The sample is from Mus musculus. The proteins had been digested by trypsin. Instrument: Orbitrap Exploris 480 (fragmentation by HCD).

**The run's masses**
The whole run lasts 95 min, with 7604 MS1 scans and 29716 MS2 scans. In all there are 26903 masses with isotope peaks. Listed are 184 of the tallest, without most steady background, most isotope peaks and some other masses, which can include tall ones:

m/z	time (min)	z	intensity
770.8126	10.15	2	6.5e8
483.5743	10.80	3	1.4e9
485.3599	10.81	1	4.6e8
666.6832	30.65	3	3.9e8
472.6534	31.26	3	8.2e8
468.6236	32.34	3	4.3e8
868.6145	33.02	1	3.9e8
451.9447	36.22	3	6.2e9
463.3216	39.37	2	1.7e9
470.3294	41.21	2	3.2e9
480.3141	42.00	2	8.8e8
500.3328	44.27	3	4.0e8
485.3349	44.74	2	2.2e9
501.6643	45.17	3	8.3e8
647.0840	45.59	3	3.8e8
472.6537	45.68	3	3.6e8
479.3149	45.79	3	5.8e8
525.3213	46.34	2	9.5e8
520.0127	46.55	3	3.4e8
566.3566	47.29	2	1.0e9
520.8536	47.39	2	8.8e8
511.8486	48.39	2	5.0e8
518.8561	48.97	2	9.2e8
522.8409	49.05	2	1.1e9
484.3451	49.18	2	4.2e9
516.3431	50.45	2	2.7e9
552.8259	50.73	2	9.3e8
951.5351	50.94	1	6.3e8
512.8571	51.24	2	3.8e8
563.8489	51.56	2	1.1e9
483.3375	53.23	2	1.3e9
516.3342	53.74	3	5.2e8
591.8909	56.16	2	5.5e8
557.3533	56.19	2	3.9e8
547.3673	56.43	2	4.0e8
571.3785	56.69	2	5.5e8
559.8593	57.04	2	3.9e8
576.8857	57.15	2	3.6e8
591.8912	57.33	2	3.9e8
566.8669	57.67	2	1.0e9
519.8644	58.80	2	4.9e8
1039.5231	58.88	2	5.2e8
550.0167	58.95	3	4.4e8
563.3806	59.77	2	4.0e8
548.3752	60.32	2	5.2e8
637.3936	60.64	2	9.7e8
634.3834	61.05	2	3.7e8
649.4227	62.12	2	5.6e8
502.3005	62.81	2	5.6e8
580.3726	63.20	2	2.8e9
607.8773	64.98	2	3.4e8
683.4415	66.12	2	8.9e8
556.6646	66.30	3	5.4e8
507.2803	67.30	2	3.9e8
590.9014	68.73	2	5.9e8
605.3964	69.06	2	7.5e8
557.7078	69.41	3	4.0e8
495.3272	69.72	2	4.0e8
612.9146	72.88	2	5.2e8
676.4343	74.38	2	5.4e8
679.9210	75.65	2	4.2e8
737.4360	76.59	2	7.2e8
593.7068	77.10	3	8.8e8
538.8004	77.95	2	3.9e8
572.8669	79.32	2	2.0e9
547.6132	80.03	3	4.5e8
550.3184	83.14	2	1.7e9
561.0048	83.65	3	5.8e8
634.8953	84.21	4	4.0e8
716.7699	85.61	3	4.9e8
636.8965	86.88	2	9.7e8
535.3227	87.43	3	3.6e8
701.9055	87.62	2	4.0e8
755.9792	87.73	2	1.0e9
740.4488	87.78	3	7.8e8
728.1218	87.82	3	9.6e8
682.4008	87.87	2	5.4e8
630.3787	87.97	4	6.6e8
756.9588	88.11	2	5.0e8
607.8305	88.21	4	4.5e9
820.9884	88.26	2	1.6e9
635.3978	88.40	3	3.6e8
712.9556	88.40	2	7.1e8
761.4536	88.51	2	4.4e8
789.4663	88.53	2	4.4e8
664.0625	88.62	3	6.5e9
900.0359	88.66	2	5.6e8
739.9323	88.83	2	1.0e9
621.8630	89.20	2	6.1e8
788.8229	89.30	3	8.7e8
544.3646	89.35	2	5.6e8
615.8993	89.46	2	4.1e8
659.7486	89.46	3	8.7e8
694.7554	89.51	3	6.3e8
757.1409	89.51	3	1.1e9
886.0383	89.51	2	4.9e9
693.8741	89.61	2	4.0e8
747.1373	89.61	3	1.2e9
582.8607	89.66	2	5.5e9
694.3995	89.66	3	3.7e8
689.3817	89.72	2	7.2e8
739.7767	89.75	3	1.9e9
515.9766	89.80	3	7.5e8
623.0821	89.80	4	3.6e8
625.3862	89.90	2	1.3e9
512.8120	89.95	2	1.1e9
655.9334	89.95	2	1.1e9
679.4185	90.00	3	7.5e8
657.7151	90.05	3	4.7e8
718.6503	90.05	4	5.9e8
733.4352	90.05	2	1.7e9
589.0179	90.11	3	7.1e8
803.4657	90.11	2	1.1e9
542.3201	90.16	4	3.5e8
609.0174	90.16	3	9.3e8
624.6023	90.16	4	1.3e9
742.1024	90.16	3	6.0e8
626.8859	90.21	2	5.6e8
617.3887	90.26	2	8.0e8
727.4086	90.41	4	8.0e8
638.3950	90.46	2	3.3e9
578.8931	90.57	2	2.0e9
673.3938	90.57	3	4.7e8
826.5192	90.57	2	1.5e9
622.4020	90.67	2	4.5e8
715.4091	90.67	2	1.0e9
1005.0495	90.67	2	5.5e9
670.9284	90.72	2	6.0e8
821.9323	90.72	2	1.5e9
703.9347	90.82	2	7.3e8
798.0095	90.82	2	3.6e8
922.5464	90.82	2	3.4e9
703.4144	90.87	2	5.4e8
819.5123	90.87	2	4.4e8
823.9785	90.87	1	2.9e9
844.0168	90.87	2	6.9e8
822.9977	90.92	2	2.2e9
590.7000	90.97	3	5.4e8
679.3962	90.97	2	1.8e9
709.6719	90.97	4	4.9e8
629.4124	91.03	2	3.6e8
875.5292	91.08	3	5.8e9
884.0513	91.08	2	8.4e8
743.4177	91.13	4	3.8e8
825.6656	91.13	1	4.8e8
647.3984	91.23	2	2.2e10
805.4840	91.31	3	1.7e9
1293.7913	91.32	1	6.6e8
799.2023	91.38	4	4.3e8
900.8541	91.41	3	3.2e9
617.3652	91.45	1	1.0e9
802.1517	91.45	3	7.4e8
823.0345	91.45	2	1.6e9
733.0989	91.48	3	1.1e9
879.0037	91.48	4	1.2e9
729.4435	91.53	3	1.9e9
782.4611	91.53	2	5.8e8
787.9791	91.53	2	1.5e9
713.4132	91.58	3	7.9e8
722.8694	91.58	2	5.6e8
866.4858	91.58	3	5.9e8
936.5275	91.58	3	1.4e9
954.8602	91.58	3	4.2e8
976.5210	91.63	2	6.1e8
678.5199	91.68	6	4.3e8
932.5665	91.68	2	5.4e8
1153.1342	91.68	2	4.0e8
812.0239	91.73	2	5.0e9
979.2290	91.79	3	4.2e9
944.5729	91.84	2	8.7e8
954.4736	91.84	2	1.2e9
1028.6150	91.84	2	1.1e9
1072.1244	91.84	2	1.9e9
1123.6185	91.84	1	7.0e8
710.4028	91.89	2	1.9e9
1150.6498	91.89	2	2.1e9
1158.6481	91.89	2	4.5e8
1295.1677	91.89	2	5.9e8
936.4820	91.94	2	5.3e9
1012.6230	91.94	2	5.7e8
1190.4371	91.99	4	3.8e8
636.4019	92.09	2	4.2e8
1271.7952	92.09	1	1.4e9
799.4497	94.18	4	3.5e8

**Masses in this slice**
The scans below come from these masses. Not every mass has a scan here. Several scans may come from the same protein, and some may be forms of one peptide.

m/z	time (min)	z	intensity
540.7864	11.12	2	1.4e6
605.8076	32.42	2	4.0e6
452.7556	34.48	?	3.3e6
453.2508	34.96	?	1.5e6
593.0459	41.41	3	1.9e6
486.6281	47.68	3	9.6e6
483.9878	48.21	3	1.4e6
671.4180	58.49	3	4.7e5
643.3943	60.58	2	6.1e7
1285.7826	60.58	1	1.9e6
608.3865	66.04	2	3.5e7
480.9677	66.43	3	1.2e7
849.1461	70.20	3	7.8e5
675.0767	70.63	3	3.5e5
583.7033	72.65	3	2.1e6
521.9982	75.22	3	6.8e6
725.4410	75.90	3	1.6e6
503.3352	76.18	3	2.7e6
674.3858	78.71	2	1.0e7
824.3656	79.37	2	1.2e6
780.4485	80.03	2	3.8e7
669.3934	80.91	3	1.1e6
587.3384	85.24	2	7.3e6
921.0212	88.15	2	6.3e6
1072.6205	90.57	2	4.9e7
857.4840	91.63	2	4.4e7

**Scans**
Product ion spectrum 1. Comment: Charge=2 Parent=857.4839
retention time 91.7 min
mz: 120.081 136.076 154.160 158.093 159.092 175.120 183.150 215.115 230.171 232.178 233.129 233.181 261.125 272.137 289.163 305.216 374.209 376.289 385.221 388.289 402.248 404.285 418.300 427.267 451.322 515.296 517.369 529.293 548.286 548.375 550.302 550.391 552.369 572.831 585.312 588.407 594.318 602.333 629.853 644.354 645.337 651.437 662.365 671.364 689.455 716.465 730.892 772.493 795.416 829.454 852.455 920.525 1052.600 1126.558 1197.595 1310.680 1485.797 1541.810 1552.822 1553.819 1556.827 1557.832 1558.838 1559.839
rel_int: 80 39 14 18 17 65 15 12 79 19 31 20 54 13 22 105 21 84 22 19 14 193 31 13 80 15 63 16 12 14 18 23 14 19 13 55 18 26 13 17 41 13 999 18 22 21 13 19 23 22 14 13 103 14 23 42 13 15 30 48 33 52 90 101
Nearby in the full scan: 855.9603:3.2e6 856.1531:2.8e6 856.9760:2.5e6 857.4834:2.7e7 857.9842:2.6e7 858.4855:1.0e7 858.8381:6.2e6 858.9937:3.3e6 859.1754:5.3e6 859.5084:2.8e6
Peak labels:
* 175.120 = y1
* 289.163 = y3
* 402.248 = y4
* 662.365 = y6
* 1126.558 = y10
* 1197.595 = y11
* 1310.680 = y12
* 404.285 = b1
* 517.369 = b2
* 588.407 = b3
* 689.455 = b4
* 1052.600 = b7
* 158.093 = y1-NH3
* 215.115 = y2-NH3
* 272.137 = y3-NH3
* 385.221 = y4-NH3
* 548.286 = y5-NH3
* 645.337 = y6-NH3
* 772.493 = b5-H2O
* 376.289 = a1
* 233.129 = internal-PY-CO
* 261.125 = internal-PY
* 374.209 = internal-PYL
* 120.081 = imm(F)
* 136.076 = imm(Y)
* 305.216 = cleaved tag
Putative peptide: [TMTpro]-VLATTFDPYLGGR
Estimated probability: 0.99
Also possible: n/a

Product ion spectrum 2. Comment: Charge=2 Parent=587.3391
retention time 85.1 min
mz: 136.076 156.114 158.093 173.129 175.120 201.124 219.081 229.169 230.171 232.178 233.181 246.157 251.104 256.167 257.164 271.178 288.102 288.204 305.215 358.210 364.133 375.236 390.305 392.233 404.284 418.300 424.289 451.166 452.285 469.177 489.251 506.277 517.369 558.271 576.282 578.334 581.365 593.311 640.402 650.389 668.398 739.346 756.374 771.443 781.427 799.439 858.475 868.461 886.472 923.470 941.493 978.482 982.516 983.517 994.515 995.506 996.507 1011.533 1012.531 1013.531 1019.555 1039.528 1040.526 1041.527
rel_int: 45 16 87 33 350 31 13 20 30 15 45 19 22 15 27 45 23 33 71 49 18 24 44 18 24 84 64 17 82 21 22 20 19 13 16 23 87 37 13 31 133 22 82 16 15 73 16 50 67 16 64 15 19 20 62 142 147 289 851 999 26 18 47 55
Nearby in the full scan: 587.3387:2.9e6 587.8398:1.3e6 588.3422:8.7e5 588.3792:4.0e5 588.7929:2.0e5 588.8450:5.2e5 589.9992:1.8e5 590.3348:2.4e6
Peak labels:
* 175.120 = y1
* 288.204 = y2
* 375.236 = y3
* 506.277 = y4
* 593.311 = y5
* 756.374 = y6
* 418.300 = b1
* 581.365 = b2
* 668.398 = b3
* 799.439 = b4
* 886.472 = b5
* 158.093 = y1-NH3
* 271.178 = y2-NH3
* 358.210 = y3-NH3
* 489.251 = y4-NH3
* 576.282 = y5-NH3
* 739.346 = y6-NH3
* 650.389 = b3-H2O
* 781.427 = b4-H2O
* 868.461 = b5-H2O
* 390.305 = a1
* 640.402 = a3
* 771.443 = a4
* 858.475 = a5
* 578.334 = precursor-H2O 2+
* 469.177 = internal-YSMS
* 136.076 = imm(Y)
* 305.215 = cleaved tag
Putative peptide: [TMTpro]-IYSMSLR
Estimated probability: 0.99
Also possible: n/a

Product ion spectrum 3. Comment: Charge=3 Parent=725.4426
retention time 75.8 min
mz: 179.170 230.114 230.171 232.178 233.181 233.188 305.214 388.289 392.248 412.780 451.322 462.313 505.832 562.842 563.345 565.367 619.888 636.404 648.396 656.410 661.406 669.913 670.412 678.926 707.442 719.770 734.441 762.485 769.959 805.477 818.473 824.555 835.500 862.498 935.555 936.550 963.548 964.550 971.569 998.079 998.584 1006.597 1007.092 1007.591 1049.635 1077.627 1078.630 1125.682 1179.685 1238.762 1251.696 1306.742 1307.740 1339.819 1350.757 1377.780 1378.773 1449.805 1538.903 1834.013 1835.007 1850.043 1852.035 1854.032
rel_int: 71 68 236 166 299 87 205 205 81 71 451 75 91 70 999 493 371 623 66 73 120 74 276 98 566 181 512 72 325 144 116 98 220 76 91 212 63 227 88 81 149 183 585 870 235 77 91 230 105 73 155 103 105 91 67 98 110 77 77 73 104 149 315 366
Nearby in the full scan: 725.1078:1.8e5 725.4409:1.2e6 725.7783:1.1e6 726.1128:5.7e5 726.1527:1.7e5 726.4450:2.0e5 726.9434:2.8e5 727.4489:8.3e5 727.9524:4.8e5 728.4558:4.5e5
Peak labels:
* 451.322 = y1
* 565.367 = y2
* 636.404 = y3
* 707.442 = y4
* 835.500 = y5
* 936.550 = y6
* 1049.635 = y7
* 1251.696 = y9
* 1350.757 = y10
* 392.248 = b1
* 824.555 = b2
* 412.780 = b2 2+
* 462.313 = b3 2+
* 505.832 = b4 2+
* 1125.682 = b5
* 563.345 = b5 2+
* 1238.762 = b6
* 619.888 = b6 2+
* 1339.819 = b7
* 670.412 = b7 2+
* 734.441 = b8 2+
* 1538.903 = b9
* 769.959 = b9 2+
* 805.477 = b10 2+
* 862.498 = b11 2+
* 818.473 = y5-NH3
* 661.406 = b7-H2O 2+
* 719.770 = precursor-NH3 3+
* 230.114 = internal-TQ
* 305.214 = cleaved tag
Putative peptide: [TMTpro]-SK[TMTpro]VSDLTQAANK[TMTpro]
Estimated probability: 0.99
Also possible: n/a

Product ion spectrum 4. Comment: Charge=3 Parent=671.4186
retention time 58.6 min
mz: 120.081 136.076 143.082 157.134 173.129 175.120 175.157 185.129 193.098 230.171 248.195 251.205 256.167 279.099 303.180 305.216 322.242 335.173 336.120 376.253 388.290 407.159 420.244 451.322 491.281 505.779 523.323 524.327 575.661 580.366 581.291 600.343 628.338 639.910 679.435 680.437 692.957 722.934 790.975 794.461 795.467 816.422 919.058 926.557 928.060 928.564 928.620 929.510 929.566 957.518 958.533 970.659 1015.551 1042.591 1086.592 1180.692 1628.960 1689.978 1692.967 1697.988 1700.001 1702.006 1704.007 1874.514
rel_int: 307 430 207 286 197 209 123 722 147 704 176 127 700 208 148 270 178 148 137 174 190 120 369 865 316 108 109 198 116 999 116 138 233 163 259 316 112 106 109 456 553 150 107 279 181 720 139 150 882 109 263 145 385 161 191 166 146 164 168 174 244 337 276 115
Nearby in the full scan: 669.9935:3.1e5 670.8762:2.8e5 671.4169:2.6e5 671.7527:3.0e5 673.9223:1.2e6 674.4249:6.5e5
Peak labels:
* 451.322 = y1
* 970.659 = y3
* 692.957 = y7 2+
* 420.244 = b1
* 491.281 = b2
* 628.338 = b3
* 816.422 = b5
* 929.510 = b6
* 1042.591 = b7
* 600.343 = a3
* 305.216 = cleaved tag
Putative peptide: [TMTpro]-DAHSTLLSK[TMTpro]K[TMTpro]
Estimated probability: 0.99
Also possible: n/a

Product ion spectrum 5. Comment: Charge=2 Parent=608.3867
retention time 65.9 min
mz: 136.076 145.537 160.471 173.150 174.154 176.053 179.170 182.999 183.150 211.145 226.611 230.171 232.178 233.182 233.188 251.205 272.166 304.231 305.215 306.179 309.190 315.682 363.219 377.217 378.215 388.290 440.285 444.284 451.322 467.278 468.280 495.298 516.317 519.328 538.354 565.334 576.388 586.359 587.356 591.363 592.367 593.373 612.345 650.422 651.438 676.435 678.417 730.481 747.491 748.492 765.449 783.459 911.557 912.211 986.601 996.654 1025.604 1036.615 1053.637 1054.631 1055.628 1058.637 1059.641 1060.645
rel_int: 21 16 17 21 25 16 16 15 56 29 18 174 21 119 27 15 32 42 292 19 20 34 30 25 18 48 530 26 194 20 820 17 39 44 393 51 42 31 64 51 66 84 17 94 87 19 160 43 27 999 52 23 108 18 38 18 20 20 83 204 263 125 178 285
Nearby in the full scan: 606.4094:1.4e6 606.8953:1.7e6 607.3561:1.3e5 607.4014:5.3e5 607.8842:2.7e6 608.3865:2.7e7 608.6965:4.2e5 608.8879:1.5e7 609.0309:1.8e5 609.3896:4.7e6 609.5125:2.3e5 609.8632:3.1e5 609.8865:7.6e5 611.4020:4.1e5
Peak labels: no assignments
Putative peptide: no confident match

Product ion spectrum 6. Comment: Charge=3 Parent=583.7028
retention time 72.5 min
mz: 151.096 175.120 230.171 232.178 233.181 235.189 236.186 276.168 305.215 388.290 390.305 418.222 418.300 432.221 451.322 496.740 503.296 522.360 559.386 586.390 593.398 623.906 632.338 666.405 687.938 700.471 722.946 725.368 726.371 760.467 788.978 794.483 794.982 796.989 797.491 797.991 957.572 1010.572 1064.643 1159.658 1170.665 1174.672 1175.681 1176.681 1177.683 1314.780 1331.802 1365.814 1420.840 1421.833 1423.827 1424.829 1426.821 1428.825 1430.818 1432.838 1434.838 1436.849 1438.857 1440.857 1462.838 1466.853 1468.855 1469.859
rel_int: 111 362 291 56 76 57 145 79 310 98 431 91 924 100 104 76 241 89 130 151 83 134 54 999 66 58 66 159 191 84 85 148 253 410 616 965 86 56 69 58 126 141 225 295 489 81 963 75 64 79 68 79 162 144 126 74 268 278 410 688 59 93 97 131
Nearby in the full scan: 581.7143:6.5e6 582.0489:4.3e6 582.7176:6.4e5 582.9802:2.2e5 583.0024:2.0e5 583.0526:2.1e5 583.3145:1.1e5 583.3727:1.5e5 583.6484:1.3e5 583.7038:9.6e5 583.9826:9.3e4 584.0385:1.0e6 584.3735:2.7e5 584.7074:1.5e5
Peak labels:
* 175.120 = y1
* 276.168 = y2
* 503.296 = y4
* 632.338 = y5
* 1064.643 = y6
* 1331.802 = y9
* 666.405 = y9 2+
* 418.300 = b1
* 586.390 = b3
* 559.386 = b5 2+
* 623.906 = b6 2+
* 687.938 = b7 2+
* 1314.780 = y9-NH3
* 390.305 = a1
* 700.471 = internal-PAVK[TMTpro]
* 957.572 = internal-PAVK[TMTpro]EQ
* 305.215 = cleaved tag
Putative peptide: [TMTpro]-IPAVK[TMTpro]EQVTR
Estimated probability: 0.99
Also possible: n/a

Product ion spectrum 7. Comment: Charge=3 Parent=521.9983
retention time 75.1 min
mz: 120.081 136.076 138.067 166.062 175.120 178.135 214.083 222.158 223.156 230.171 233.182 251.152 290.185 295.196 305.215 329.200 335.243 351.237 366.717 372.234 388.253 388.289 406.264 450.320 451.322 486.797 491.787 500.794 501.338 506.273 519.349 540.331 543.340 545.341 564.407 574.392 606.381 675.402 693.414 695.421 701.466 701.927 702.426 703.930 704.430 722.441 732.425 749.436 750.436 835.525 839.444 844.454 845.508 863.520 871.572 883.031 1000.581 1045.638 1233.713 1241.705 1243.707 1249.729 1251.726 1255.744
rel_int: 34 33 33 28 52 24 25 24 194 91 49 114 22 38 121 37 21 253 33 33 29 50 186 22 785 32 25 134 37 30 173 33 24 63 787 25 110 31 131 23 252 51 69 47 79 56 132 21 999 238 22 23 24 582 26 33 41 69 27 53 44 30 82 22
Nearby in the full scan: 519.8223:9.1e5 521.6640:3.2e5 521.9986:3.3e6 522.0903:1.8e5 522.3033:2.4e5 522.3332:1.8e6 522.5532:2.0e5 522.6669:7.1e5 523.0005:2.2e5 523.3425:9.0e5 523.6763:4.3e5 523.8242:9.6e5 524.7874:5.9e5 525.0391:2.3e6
Peak labels:
* 451.322 = y1
* 564.407 = y2
* 701.466 = y3
* 351.237 = y3 2+
* 871.572 = y5
* 1045.638 = y7
* 406.264 = b1
* 519.349 = b2
* 606.381 = b3
* 693.414 = b4
* 750.436 = b5
* 863.520 = b6
* 1000.581 = b7
* 500.794 = b7 2+
* 501.338 = b2-H2O
* 675.402 = b4-H2O
* 732.425 = b5-H2O
* 845.508 = b6-H2O
* 491.787 = b7-H2O 2+
* 722.441 = a5
* 835.525 = a6
* 223.156 = internal-IH-CO
* 251.152 = internal-IH
* 305.215 = cleaved tag
Putative peptide: [TMTpro]-TISSGIHLK[TMTpro]
Estimated probability: 0.99
Also possible: n/a

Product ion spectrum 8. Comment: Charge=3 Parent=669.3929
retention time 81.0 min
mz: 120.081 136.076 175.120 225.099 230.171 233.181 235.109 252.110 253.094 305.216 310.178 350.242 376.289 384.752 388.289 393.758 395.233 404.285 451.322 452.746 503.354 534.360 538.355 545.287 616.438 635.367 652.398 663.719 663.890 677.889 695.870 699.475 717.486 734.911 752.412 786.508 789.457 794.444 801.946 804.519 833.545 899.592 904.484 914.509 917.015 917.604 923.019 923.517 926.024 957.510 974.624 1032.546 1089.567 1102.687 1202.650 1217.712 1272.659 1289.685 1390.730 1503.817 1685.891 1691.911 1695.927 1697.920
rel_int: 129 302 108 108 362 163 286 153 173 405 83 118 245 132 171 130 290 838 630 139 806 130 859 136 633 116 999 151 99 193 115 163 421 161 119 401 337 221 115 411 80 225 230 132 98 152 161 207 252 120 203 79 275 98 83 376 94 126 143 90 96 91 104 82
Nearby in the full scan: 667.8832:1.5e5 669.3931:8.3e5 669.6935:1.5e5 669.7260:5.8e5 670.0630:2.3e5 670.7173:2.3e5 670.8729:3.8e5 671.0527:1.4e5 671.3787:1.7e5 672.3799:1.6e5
Peak labels:
* 451.322 = y1
* 538.355 = y2
* 652.398 = y3
* 789.457 = y4
* 395.233 = y4 2+
* 904.484 = y5
* 452.746 = y5 2+
* 1032.546 = y6
* 1089.567 = y7
* 545.287 = y7 2+
* 1202.650 = y8
* 1289.685 = y9
* 1390.730 = y10
* 695.870 = y10 2+
* 1503.817 = y11
* 752.412 = y11 2+
* 801.946 = y12 2+
* 404.285 = b1
* 503.354 = b2
* 616.438 = b3
* 717.486 = b4
* 804.519 = b5
* 917.604 = b6
* 974.624 = b7
* 1102.687 = b8
* 1217.712 = b9
* 677.889 = b10 2+
* 734.911 = b11 2+
* 635.367 = y3-NH3
* 1272.659 = y9-NH3
* 699.475 = b4-H2O
* 786.508 = b5-H2O
* 899.592 = b6-H2O
* 376.289 = a1
* 663.719 = precursor-NH3 3+
* 225.099 = internal-DH-CO
* 252.110 = internal-HN
* 253.094 = internal-DH
* 305.216 = cleaved tag
Putative peptide: [TMTpro]-VVLTSLGQDHNSK[TMTpro]
Estimated probability: 0.99
Also possible: n/a

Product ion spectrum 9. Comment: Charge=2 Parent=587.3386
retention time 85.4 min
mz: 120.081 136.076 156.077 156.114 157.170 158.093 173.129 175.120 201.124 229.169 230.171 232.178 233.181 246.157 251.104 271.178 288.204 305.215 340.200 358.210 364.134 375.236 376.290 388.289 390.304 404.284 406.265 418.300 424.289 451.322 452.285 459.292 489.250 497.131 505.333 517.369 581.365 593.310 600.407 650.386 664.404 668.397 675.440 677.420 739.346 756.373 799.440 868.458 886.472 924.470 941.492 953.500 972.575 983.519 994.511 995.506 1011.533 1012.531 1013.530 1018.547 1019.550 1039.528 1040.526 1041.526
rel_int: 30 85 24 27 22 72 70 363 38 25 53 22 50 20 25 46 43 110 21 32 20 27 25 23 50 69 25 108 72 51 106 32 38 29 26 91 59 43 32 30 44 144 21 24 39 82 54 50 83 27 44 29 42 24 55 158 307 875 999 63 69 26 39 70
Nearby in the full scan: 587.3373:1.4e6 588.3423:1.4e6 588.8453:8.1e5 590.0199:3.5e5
Same precursor as scan 2 and at about the same time. Shared peaks include scan 2's b3, b4, b5, y1, y2, y3, y5 and y6.
Peak labels:
* 175.120 = y1
* 288.204 = y2
* 375.236 = y3
* 593.310 = y5
* 756.373 = y6
* 418.300 = b1
* 581.365 = b2
* 668.397 = b3
* 799.440 = b4
* 886.472 = b5
* 158.093 = y1-NH3
* 271.178 = y2-NH3
* 358.210 = y3-NH3
* 489.250 = y4-NH3
* 739.346 = y6-NH3
* 650.386 = b3-H2O
* 868.458 = b5-H2O
* 390.304 = a1
* 136.076 = imm(Y)
* 305.215 = cleaved tag
Putative peptide: [TMTpro]-IYSMSLR
Estimated probability: 0.99
Also possible: n/a

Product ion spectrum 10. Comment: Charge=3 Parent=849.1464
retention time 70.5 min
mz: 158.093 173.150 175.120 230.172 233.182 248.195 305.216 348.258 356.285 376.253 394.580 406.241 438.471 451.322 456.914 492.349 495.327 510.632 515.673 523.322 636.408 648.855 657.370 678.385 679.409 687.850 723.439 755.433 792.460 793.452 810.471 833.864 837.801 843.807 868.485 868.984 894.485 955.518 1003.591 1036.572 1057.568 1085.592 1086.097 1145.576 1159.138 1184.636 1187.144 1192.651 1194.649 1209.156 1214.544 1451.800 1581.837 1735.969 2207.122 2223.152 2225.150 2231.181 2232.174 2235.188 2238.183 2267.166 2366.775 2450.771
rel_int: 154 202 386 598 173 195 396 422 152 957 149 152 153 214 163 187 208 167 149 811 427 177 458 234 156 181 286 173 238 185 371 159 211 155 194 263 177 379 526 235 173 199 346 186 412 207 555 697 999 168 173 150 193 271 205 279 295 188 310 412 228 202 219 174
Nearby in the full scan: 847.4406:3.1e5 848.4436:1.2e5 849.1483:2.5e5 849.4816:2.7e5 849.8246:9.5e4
Peak labels:
* 451.322 = y1
* 679.409 = y4
* 793.452 = y5
* 1003.591 = y7
* 755.433 = y11 2+
* 1735.969 = y13
* 868.485 = y13 2+
* 955.518 = y15 2+
* 1085.592 = y17 2+
* 376.253 = b1
* 523.322 = b2
* 636.408 = b3
* 723.439 = b4
* 810.471 = b5
* 1036.572 = b7
* 792.460 = b5-H2O
* 348.258 = a1
* 495.327 = a2
* 305.216 = cleaved tag
* 868.984 = y13 2+ isotope
* 1086.097 = y17 2+ isotope
Putative peptide: [TMTpro]-AFLSSPEHVNRPINGNGK[TMTpro]
Estimated probability: 0.99
Also possible: n/a

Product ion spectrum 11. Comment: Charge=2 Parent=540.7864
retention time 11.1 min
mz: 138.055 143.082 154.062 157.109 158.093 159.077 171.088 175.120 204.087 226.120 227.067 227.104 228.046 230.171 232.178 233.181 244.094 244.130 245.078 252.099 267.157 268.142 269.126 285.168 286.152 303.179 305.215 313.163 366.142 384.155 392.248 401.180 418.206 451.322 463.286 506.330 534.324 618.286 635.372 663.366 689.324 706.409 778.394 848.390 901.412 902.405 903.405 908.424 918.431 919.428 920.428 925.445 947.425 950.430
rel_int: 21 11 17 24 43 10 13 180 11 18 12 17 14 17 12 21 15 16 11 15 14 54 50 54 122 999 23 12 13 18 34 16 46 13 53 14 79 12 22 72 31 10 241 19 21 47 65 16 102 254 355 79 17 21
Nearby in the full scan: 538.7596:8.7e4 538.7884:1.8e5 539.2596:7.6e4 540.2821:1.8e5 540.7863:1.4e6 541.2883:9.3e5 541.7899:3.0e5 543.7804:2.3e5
Peak labels:
* 175.120 = y1
* 303.179 = y2
* 418.206 = y3
* 618.286 = y5
* 689.324 = y6
* 392.248 = b1
* 463.286 = b2
* 534.324 = b3
* 663.366 = b4
* 778.394 = b5
* 157.109 = y1-H2O
* 158.093 = y1-NH3
* 285.168 = y2-H2O
* 286.152 = y2-NH3
* 401.180 = y3-NH3
* 506.330 = a3
* 635.372 = a4
* 143.082 = internal-AA
* 227.067 = internal-ED-H2O
* 244.094 = internal-DQ
* 245.078 = internal-ED
* 305.215 = cleaved tag
Putative peptide: [TMTpro]-SAAEDQR
Estimated probability: 0.99
Also possible: n/a

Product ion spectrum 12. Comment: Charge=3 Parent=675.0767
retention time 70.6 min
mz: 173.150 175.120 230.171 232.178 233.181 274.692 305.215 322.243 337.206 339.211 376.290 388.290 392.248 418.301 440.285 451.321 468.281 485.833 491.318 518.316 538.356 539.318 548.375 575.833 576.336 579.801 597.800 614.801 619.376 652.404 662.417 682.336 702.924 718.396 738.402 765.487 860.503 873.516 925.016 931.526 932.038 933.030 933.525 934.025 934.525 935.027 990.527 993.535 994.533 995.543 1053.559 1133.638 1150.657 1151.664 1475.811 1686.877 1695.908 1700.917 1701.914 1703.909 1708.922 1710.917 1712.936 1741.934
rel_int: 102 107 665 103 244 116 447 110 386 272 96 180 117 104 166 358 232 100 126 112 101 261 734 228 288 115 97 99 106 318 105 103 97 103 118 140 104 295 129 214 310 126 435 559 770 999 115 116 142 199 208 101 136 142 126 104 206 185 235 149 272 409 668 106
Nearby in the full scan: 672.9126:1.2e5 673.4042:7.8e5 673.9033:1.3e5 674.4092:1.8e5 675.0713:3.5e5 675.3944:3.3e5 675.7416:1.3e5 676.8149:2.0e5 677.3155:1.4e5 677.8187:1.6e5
Peak labels:
* 451.321 = y1
* 538.356 = y2
* 485.833 = y3 2+
* 652.404 = y6 2+
* 702.924 = y7 2+
* 392.248 = b1
* 491.318 = b2
* 619.376 = b3
* 1053.559 = b7
* 305.215 = cleaved tag
Putative peptide: [TMTpro]-SVQTFADK[TMTpro]SK[TMTpro]
Estimated probability: 0.90
Also possible: n/a
Probably co-isolated: [TMTpro]-YAILNRDPNNPK[TMTpro], 3+, precursor 675.06. Ions: b2 539.318, y2 548.375, y3 662.417, b4 765.487, y5 873.516, b7 1150.657

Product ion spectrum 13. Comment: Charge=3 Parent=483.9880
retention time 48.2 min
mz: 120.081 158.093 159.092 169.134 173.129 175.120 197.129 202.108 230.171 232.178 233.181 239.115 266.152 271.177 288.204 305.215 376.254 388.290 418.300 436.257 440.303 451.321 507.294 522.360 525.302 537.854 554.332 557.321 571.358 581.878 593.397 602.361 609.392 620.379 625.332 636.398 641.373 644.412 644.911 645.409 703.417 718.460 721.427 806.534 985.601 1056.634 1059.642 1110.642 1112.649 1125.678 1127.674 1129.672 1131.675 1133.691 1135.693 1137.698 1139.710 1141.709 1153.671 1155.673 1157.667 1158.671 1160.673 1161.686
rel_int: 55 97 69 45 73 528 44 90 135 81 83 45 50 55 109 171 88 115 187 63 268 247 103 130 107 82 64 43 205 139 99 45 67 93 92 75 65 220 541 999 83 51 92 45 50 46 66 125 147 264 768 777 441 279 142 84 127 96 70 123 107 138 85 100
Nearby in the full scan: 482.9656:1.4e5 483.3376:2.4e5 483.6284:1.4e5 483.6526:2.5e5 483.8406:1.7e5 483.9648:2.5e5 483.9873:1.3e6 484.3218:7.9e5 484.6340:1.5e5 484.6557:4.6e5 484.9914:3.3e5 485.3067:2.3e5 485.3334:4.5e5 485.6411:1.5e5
Peak labels:
* 175.120 = y1
* 288.204 = y2
* 571.358 = y5
* 537.854 = y7 2+
* 376.254 = b1
* 440.303 = b3 2+
* 581.878 = b6 2+
* 158.093 = y1-NH3
* 271.177 = y2-NH3
* 554.332 = y5-NH3
* 305.215 = cleaved tag
Putative peptide: [TMTpro]-AAK[TMTpro]PVSLR
Estimated probability: 0.55
Also possible: none of these, 0.45

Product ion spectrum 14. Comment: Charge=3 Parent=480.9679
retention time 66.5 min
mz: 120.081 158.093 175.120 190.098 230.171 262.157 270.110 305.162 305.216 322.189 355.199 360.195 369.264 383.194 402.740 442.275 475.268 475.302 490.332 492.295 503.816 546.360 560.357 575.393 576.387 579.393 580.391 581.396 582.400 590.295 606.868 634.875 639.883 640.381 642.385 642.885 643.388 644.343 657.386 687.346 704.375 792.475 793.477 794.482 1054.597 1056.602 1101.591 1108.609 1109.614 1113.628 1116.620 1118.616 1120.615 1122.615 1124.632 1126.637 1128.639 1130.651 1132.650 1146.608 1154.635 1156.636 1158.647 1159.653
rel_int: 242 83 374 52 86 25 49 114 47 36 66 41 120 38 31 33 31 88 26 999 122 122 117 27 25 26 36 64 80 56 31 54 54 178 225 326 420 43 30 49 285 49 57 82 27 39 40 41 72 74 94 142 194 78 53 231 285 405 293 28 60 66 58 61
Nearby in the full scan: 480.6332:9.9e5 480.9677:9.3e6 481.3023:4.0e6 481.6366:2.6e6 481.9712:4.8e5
Peak labels:
* 175.120 = y1
* 322.189 = y2
* 492.295 = y4
* 704.375 = y6
* 369.264 = b1 2+
* 475.302 = b3 2+
* 503.816 = b4 2+
* 560.357 = b5 2+
* 158.093 = y1-NH3
* 305.162 = y2-NH3
* 475.268 = y4-NH3
* 590.295 = y5-NH3
* 687.346 = y6-NH3
* 270.110 = internal-PDG
* 383.194 = internal-PDGL
* 120.081 = imm(F)
* 305.216 = cleaved tag
Putative peptide: [TMTpro]-K[TMTpro]PDGLFR
Estimated probability: 0.98
Also possible: n/a

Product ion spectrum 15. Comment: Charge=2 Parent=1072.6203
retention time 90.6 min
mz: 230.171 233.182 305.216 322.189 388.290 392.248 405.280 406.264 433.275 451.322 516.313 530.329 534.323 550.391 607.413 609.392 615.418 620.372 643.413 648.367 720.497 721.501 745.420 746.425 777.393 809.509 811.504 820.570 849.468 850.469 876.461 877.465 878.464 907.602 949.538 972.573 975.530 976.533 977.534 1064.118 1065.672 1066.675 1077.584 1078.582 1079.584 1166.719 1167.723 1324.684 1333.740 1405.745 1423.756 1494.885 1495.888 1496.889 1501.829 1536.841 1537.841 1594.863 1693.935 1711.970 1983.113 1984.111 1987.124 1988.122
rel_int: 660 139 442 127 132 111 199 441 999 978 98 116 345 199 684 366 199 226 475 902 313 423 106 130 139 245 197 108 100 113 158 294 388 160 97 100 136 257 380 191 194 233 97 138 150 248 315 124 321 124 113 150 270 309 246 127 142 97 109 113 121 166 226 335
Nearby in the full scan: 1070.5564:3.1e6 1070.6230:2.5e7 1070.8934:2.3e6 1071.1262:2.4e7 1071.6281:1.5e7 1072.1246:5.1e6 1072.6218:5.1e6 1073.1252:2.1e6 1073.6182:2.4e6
Peak labels:
* 451.322 = y1
* 609.392 = y3
* 809.509 = y5
* 972.573 = y6
* 1333.740 = y9
* 1501.829 = y11
* 1711.970 = y13
* 433.275 = b1
* 530.329 = b2
* 643.413 = b3
* 811.504 = b5
* 1693.935 = b13
* 1405.745 = b10-NH3
* 405.280 = a1
* 615.418 = a3
* 305.216 = cleaved tag
Putative peptide: [TMTpro]-QPLPAPYTYSIGTK[TMTpro]
Estimated probability: 0.99
Also possible: n/a

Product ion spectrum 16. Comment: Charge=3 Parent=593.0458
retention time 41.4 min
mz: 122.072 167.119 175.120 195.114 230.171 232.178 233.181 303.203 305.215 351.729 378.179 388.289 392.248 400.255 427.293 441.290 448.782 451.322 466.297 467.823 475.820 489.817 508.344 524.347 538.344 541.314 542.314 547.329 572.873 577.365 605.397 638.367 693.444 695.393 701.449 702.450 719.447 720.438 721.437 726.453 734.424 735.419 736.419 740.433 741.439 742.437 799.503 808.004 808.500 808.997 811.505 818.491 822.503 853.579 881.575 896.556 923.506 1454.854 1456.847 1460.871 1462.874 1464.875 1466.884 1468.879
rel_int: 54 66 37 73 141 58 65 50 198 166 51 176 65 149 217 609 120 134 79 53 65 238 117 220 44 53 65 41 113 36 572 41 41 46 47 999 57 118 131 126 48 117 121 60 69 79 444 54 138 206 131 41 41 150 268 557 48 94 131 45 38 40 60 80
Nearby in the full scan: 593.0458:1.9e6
Peak labels:
* 451.322 = y1
* 508.344 = y2
* 605.397 = y3
* 303.203 = y3 2+
* 702.450 = y4
* 351.729 = y4 2+
* 799.503 = y5
* 400.255 = y5 2+
* 896.556 = y6
* 448.782 = y6 2+
* 693.444 = y8 2+
* 392.248 = b1
* 881.575 = b3
* 441.290 = b3 2+
* 489.817 = b4 2+
* 538.344 = b5 2+
* 853.579 = a3
* 167.119 = internal-PP-CO
* 195.114 = internal-PP
* 305.215 = cleaved tag
Putative peptide: [TMTpro]-SGK[TMTpro]PPPPGK[TMTpro]
Estimated probability: 0.99
Also possible: n/a

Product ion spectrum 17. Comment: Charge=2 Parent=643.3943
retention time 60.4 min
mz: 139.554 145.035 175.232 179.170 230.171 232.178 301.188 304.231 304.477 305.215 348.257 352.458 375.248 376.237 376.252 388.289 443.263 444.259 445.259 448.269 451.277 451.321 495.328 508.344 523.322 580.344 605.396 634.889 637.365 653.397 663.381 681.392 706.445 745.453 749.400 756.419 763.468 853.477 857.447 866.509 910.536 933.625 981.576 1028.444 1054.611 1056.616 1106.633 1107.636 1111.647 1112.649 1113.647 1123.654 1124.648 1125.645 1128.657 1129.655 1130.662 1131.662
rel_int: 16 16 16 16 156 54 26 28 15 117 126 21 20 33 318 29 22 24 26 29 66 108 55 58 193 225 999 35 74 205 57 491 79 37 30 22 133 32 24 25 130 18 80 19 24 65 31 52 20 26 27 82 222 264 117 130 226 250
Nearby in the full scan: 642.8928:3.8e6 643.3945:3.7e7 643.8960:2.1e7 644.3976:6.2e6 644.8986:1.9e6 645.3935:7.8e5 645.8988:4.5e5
Peak labels:
* 451.321 = y1
* 508.344 = y2
* 605.396 = y3
* 706.445 = y4
* 763.468 = y5
* 910.536 = y6
* 376.252 = b1
* 523.322 = b2
* 580.344 = b3
* 681.392 = b4
* 745.453 = y5-H2O
* 663.381 = b4-H2O
* 348.257 = a1
* 495.328 = a2
* 653.397 = a4
* 305.215 = cleaved tag
Putative peptide: [TMTpro]-AFGTPGK[TMTpro]
Estimated probability: 0.99
Also possible: n/a

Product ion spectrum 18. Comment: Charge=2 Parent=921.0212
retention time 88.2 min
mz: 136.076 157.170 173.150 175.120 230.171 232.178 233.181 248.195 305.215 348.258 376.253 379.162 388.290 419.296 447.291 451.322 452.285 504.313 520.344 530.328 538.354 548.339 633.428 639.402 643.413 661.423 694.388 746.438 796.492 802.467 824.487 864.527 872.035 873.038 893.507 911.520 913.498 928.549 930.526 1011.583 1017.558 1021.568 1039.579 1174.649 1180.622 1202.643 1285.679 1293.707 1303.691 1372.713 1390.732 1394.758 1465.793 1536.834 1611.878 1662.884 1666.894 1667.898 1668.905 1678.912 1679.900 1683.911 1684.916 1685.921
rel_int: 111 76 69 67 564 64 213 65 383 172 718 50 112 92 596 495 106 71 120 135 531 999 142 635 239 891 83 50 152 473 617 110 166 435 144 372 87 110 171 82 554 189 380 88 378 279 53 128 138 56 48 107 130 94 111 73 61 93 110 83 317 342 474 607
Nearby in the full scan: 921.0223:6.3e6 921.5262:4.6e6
Peak labels:
* 451.322 = y1
* 538.354 = y2
* 639.402 = y3
* 802.467 = y4
* 930.526 = y5
* 1017.558 = y6
* 1180.622 = y7
* 1293.707 = y8
* 1394.758 = y9
* 1465.793 = y10
* 376.253 = b1
* 447.291 = b2
* 548.339 = b3
* 661.423 = b4
* 824.487 = b5
* 911.520 = b6
* 1039.579 = b7
* 1202.643 = b8
* 1303.691 = b9
* 1390.732 = b10
* 913.498 = y5-NH3
* 530.328 = b3-H2O
* 643.413 = b4-H2O
* 893.507 = b6-H2O
* 1021.568 = b7-H2O
* 1285.679 = b9-H2O
* 1372.713 = b10-H2O
* 348.258 = a1
* 419.296 = a2
* 520.344 = a3
* 633.428 = a4
* 796.492 = a5
* 1011.583 = a7
* 1174.649 = a8
* 379.162 = internal-YSQ
* 136.076 = imm(Y)
* 305.215 = cleaved tag
Putative peptide: [TMTpro]-AATLYSQYTSK[TMTpro]
Estimated probability: 0.99
Also possible: n/a

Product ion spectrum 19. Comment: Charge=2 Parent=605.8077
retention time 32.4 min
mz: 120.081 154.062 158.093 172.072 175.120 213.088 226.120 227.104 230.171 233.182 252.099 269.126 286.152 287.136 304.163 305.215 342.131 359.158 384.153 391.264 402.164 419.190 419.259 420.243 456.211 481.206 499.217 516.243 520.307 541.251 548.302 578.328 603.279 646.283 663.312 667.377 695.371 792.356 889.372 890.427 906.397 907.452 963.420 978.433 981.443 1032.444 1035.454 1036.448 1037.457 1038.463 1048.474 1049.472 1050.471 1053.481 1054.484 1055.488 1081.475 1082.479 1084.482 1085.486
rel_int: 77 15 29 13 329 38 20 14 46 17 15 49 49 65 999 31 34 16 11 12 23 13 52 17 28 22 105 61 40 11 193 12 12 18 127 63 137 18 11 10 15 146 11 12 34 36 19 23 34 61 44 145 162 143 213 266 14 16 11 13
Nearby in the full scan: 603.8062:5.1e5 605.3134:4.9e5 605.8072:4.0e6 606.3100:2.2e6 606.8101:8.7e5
Peak labels:
* 175.120 = y1
* 304.163 = y2
* 419.190 = y3
* 516.243 = y4
* 663.312 = y5
* 792.356 = y6
* 419.259 = b1
* 548.302 = b2
* 695.371 = b3
* 907.452 = b5
* 158.093 = y1-NH3
* 286.152 = y2-H2O
* 287.136 = y2-NH3
* 402.164 = y3-NH3
* 499.217 = y4-NH3
* 646.283 = y5-NH3
* 890.427 = b5-NH3
* 391.264 = a1
* 520.307 = a2
* 667.377 = a3
* 213.088 = internal-PD
* 342.131 = internal-PDE
* 120.081 = imm(F)
* 305.215 = cleaved tag
Putative peptide: [TMTpro]-NEFPDER
Estimated probability: 0.99
Also possible: n/a

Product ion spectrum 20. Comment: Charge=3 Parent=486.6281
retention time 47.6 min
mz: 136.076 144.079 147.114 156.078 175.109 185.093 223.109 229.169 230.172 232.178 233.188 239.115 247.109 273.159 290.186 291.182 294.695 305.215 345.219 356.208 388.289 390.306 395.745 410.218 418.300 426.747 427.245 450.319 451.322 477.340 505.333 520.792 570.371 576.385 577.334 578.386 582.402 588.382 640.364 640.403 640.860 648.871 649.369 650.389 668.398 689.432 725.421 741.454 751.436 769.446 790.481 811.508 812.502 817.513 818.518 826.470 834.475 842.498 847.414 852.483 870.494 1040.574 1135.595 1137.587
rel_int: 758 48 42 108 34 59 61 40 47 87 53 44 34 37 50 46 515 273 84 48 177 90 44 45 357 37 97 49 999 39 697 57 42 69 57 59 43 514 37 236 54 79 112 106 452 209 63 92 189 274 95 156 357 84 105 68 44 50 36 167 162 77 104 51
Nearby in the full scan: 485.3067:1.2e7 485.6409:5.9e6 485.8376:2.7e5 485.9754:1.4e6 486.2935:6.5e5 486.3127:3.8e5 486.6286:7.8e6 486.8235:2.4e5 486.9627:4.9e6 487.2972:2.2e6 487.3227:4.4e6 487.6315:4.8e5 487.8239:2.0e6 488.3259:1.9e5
Peak labels:
* 451.322 = y1
* 588.382 = y2
* 294.695 = y2 2+
* 689.432 = y3
* 345.219 = y3 2+
* 790.481 = y4
* 395.745 = y4 2+
* 1040.574 = y6
* 520.792 = y6 2+
* 418.300 = b1
* 505.333 = b2
* 668.398 = b3
* 769.446 = b4
* 870.494 = b5
* 570.371 = y2-H2O
* 650.389 = b3-H2O
* 751.436 = b4-H2O
* 852.483 = b5-H2O
* 390.306 = a1
* 477.340 = a2
* 640.403 = a3
* 741.454 = a4
* 842.498 = a5
* 239.115 = internal-TH
* 136.076 = imm(Y)
* 305.215 = cleaved tag
Putative peptide: [TMTpro]-LSYTTHK[TMTpro]
Estimated probability: 0.99
Also possible: n/a

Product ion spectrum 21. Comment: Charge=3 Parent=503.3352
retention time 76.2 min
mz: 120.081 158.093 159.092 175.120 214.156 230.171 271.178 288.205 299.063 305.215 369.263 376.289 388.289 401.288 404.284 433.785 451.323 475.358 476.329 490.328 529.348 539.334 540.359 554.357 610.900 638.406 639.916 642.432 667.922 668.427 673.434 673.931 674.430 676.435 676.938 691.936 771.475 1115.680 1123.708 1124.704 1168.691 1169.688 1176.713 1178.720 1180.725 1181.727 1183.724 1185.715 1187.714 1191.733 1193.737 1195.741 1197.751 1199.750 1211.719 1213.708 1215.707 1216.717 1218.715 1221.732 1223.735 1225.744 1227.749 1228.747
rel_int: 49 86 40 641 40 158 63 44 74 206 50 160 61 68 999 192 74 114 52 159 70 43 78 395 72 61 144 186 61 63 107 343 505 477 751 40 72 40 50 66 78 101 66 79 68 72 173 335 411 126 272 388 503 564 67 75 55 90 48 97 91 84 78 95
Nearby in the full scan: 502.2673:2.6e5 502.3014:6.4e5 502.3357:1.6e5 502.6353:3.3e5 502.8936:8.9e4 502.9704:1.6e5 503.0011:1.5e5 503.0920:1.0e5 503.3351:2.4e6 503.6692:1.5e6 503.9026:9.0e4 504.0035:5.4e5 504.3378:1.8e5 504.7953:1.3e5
Peak labels:
* 175.120 = y1
* 288.205 = y2
* 401.288 = y3
* 529.348 = y4
* 642.432 = y5
* 771.475 = y6
* 369.263 = b1 2+
* 433.785 = b2 2+
* 490.328 = b3 2+
* 554.357 = b4 2+
* 610.900 = b5 2+
* 158.093 = y1-NH3
* 271.178 = y2-NH3
* 305.215 = cleaved tag
Putative peptide: [TMTpro]-K[TMTpro]EIQLLR
Estimated probability: 0.99
Also possible: n/a

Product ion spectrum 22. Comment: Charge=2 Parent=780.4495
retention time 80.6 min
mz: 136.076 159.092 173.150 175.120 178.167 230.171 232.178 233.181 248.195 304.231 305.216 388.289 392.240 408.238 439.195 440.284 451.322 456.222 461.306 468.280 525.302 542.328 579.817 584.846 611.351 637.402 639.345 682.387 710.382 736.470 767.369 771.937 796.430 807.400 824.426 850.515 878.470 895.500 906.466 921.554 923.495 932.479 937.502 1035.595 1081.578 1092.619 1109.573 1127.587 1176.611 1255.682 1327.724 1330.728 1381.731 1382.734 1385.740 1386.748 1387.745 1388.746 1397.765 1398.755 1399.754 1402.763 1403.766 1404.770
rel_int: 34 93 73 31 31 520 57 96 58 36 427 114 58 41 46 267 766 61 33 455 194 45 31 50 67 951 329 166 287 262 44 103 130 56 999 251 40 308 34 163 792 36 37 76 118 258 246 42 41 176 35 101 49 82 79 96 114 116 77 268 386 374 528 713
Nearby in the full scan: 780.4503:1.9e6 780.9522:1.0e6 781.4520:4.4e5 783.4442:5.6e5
Peak labels:
* 451.322 = y1
* 637.402 = y2
* 736.470 = y3
* 850.515 = y4
* 921.554 = y5
* 1035.595 = y6
* 1092.619 = y7
* 468.280 = b1
* 525.302 = b2
* 639.345 = b3
* 710.382 = b4
* 824.426 = b5
* 923.495 = b6
* 1109.573 = b7
* 807.400 = b5-NH3
* 906.466 = b6-NH3
* 440.284 = a1
* 611.351 = a3
* 682.387 = a4
* 796.430 = a5
* 895.500 = a6
* 1081.578 = a7
* 771.937 = precursor-NH3 2+
* 136.076 = imm(Y)
* 159.092 = imm(W)
* 305.216 = cleaved tag
Putative peptide: [TMTpro]-YGNANVWK[TMTpro]
Estimated probability: 0.99
Also possible: n/a

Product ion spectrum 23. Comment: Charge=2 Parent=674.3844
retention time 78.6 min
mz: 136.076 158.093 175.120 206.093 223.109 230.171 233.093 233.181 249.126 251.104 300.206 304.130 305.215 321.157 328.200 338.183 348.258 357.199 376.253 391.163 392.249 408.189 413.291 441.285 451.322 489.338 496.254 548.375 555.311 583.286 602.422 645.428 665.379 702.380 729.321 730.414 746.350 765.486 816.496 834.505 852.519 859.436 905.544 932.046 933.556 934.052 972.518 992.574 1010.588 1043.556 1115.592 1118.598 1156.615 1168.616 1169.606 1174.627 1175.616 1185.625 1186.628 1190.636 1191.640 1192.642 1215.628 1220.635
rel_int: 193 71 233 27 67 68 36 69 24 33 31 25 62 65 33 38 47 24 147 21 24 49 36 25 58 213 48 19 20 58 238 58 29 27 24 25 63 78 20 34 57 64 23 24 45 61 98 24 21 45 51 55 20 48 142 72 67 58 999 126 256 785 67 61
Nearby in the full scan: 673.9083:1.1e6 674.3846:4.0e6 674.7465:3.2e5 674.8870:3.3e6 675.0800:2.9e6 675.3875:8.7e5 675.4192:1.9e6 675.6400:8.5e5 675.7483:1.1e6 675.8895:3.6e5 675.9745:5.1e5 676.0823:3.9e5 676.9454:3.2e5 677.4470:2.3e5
Peak labels:
* 175.120 = y1
* 338.183 = y2
* 496.254 = y4
* 583.286 = y5
* 746.350 = y6
* 859.436 = y7
* 972.518 = y8
* 376.253 = b1
* 489.338 = b2
* 602.422 = b3
* 765.486 = b4
* 852.519 = b5
* 1010.588 = b7
* 158.093 = y1-NH3
* 321.157 = y2-NH3
* 408.189 = y3-NH3
* 729.321 = y6-NH3
* 834.505 = b5-H2O
* 905.544 = b6-H2O
* 992.574 = b7-H2O
* 348.258 = a1
* 665.379 = precursor-H2O 2+
* 136.076 = imm(Y)
* 305.215 = cleaved tag
Putative peptide: [TMTpro]-ALIYSASYR
Estimated probability: 0.99
Also possible: n/a

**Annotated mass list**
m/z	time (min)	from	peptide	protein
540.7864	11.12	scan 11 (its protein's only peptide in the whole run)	[TMTpro]-SAAEDQR	Ppp1r16b (rests on one peptide)
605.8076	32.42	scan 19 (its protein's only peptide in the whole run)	[TMTpro]-NEFPDER	Gde1 (rests on one peptide)
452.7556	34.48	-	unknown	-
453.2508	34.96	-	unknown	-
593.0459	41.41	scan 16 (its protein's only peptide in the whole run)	[TMTpro]-SGK[TMTpro]PPPPGK[TMTpro]	Cbx4 (rests on one peptide)
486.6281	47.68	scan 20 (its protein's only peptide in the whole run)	[TMTpro]-LSYTTHK[TMTpro]	Begain (rests on one peptide)
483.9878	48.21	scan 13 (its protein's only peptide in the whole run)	[TMTpro]-AAK[TMTpro]PVSLR (uncertain)	Neurod2, if the peptide is right (rests on one peptide)
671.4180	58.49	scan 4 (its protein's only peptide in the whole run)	[TMTpro]-DAHSTLLSK[TMTpro]K[TMTpro]	Nipsnap1 (rests on one peptide)
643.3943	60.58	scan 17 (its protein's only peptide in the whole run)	[TMTpro]-AFGTPGK[TMTpro]	Slc38a3 (rests on one peptide)
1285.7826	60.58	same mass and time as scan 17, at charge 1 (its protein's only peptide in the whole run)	[TMTpro]-AFGTPGK[TMTpro]	Slc38a3 (rests on one peptide)
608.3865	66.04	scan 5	unknown	-
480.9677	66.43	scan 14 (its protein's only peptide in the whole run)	[TMTpro]-K[TMTpro]PDGLFR	Trmu (rests on one peptide)
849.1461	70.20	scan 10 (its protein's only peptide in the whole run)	[TMTpro]-AFLSSPEHVNRPINGNGK[TMTpro]	Gstp1 (or a close relative) (rests on one peptide)
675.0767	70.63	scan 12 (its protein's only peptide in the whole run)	[TMTpro]-SVQTFADK[TMTpro]SK[TMTpro]	Capzb (or a close relative) (rests on one peptide)
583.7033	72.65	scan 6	[TMTpro]-IPAVK[TMTpro]EQVTR	Hspa4l
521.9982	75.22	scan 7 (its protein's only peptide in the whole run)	[TMTpro]-TISSGIHLK[TMTpro]	Pf4 (rests on one peptide)
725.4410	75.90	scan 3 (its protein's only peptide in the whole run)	[TMTpro]-SK[TMTpro]VSDLTQAANK[TMTpro]	Des (rests on one peptide)
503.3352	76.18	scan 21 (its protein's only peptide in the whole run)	[TMTpro]-K[TMTpro]EIQLLR	Stk11 (rests on one peptide)
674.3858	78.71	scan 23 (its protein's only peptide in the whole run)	[TMTpro]-ALIYSASYR	Igkv6-15 (rests on one peptide)
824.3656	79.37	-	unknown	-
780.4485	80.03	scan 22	[TMTpro]-YGNANVWK[TMTpro]	Ppp2cb (or a close relative)
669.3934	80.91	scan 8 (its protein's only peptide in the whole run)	[TMTpro]-VVLTSLGQDHNSK[TMTpro]	Mios (rests on one peptide)
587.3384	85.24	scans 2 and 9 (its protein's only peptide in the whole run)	[TMTpro]-IYSMSLR	Phip (rests on one peptide)
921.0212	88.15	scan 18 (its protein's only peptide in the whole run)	[TMTpro]-AATLYSQYTSK[TMTpro]	Sbf2 (rests on one peptide)
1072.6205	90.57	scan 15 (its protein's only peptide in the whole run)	[TMTpro]-QPLPAPYTYSIGTK[TMTpro]	Ptpn23 (rests on one peptide)
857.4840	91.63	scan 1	[TMTpro]-VLATTFDPYLGGR	Hspa4l

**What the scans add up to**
- Scans 1 and 6: 2 peptides of Heat shock 70 kDa protein 4L (Hspa4l, P48722). These scans cover residues 222-234 and 347-356 of its 838 residues.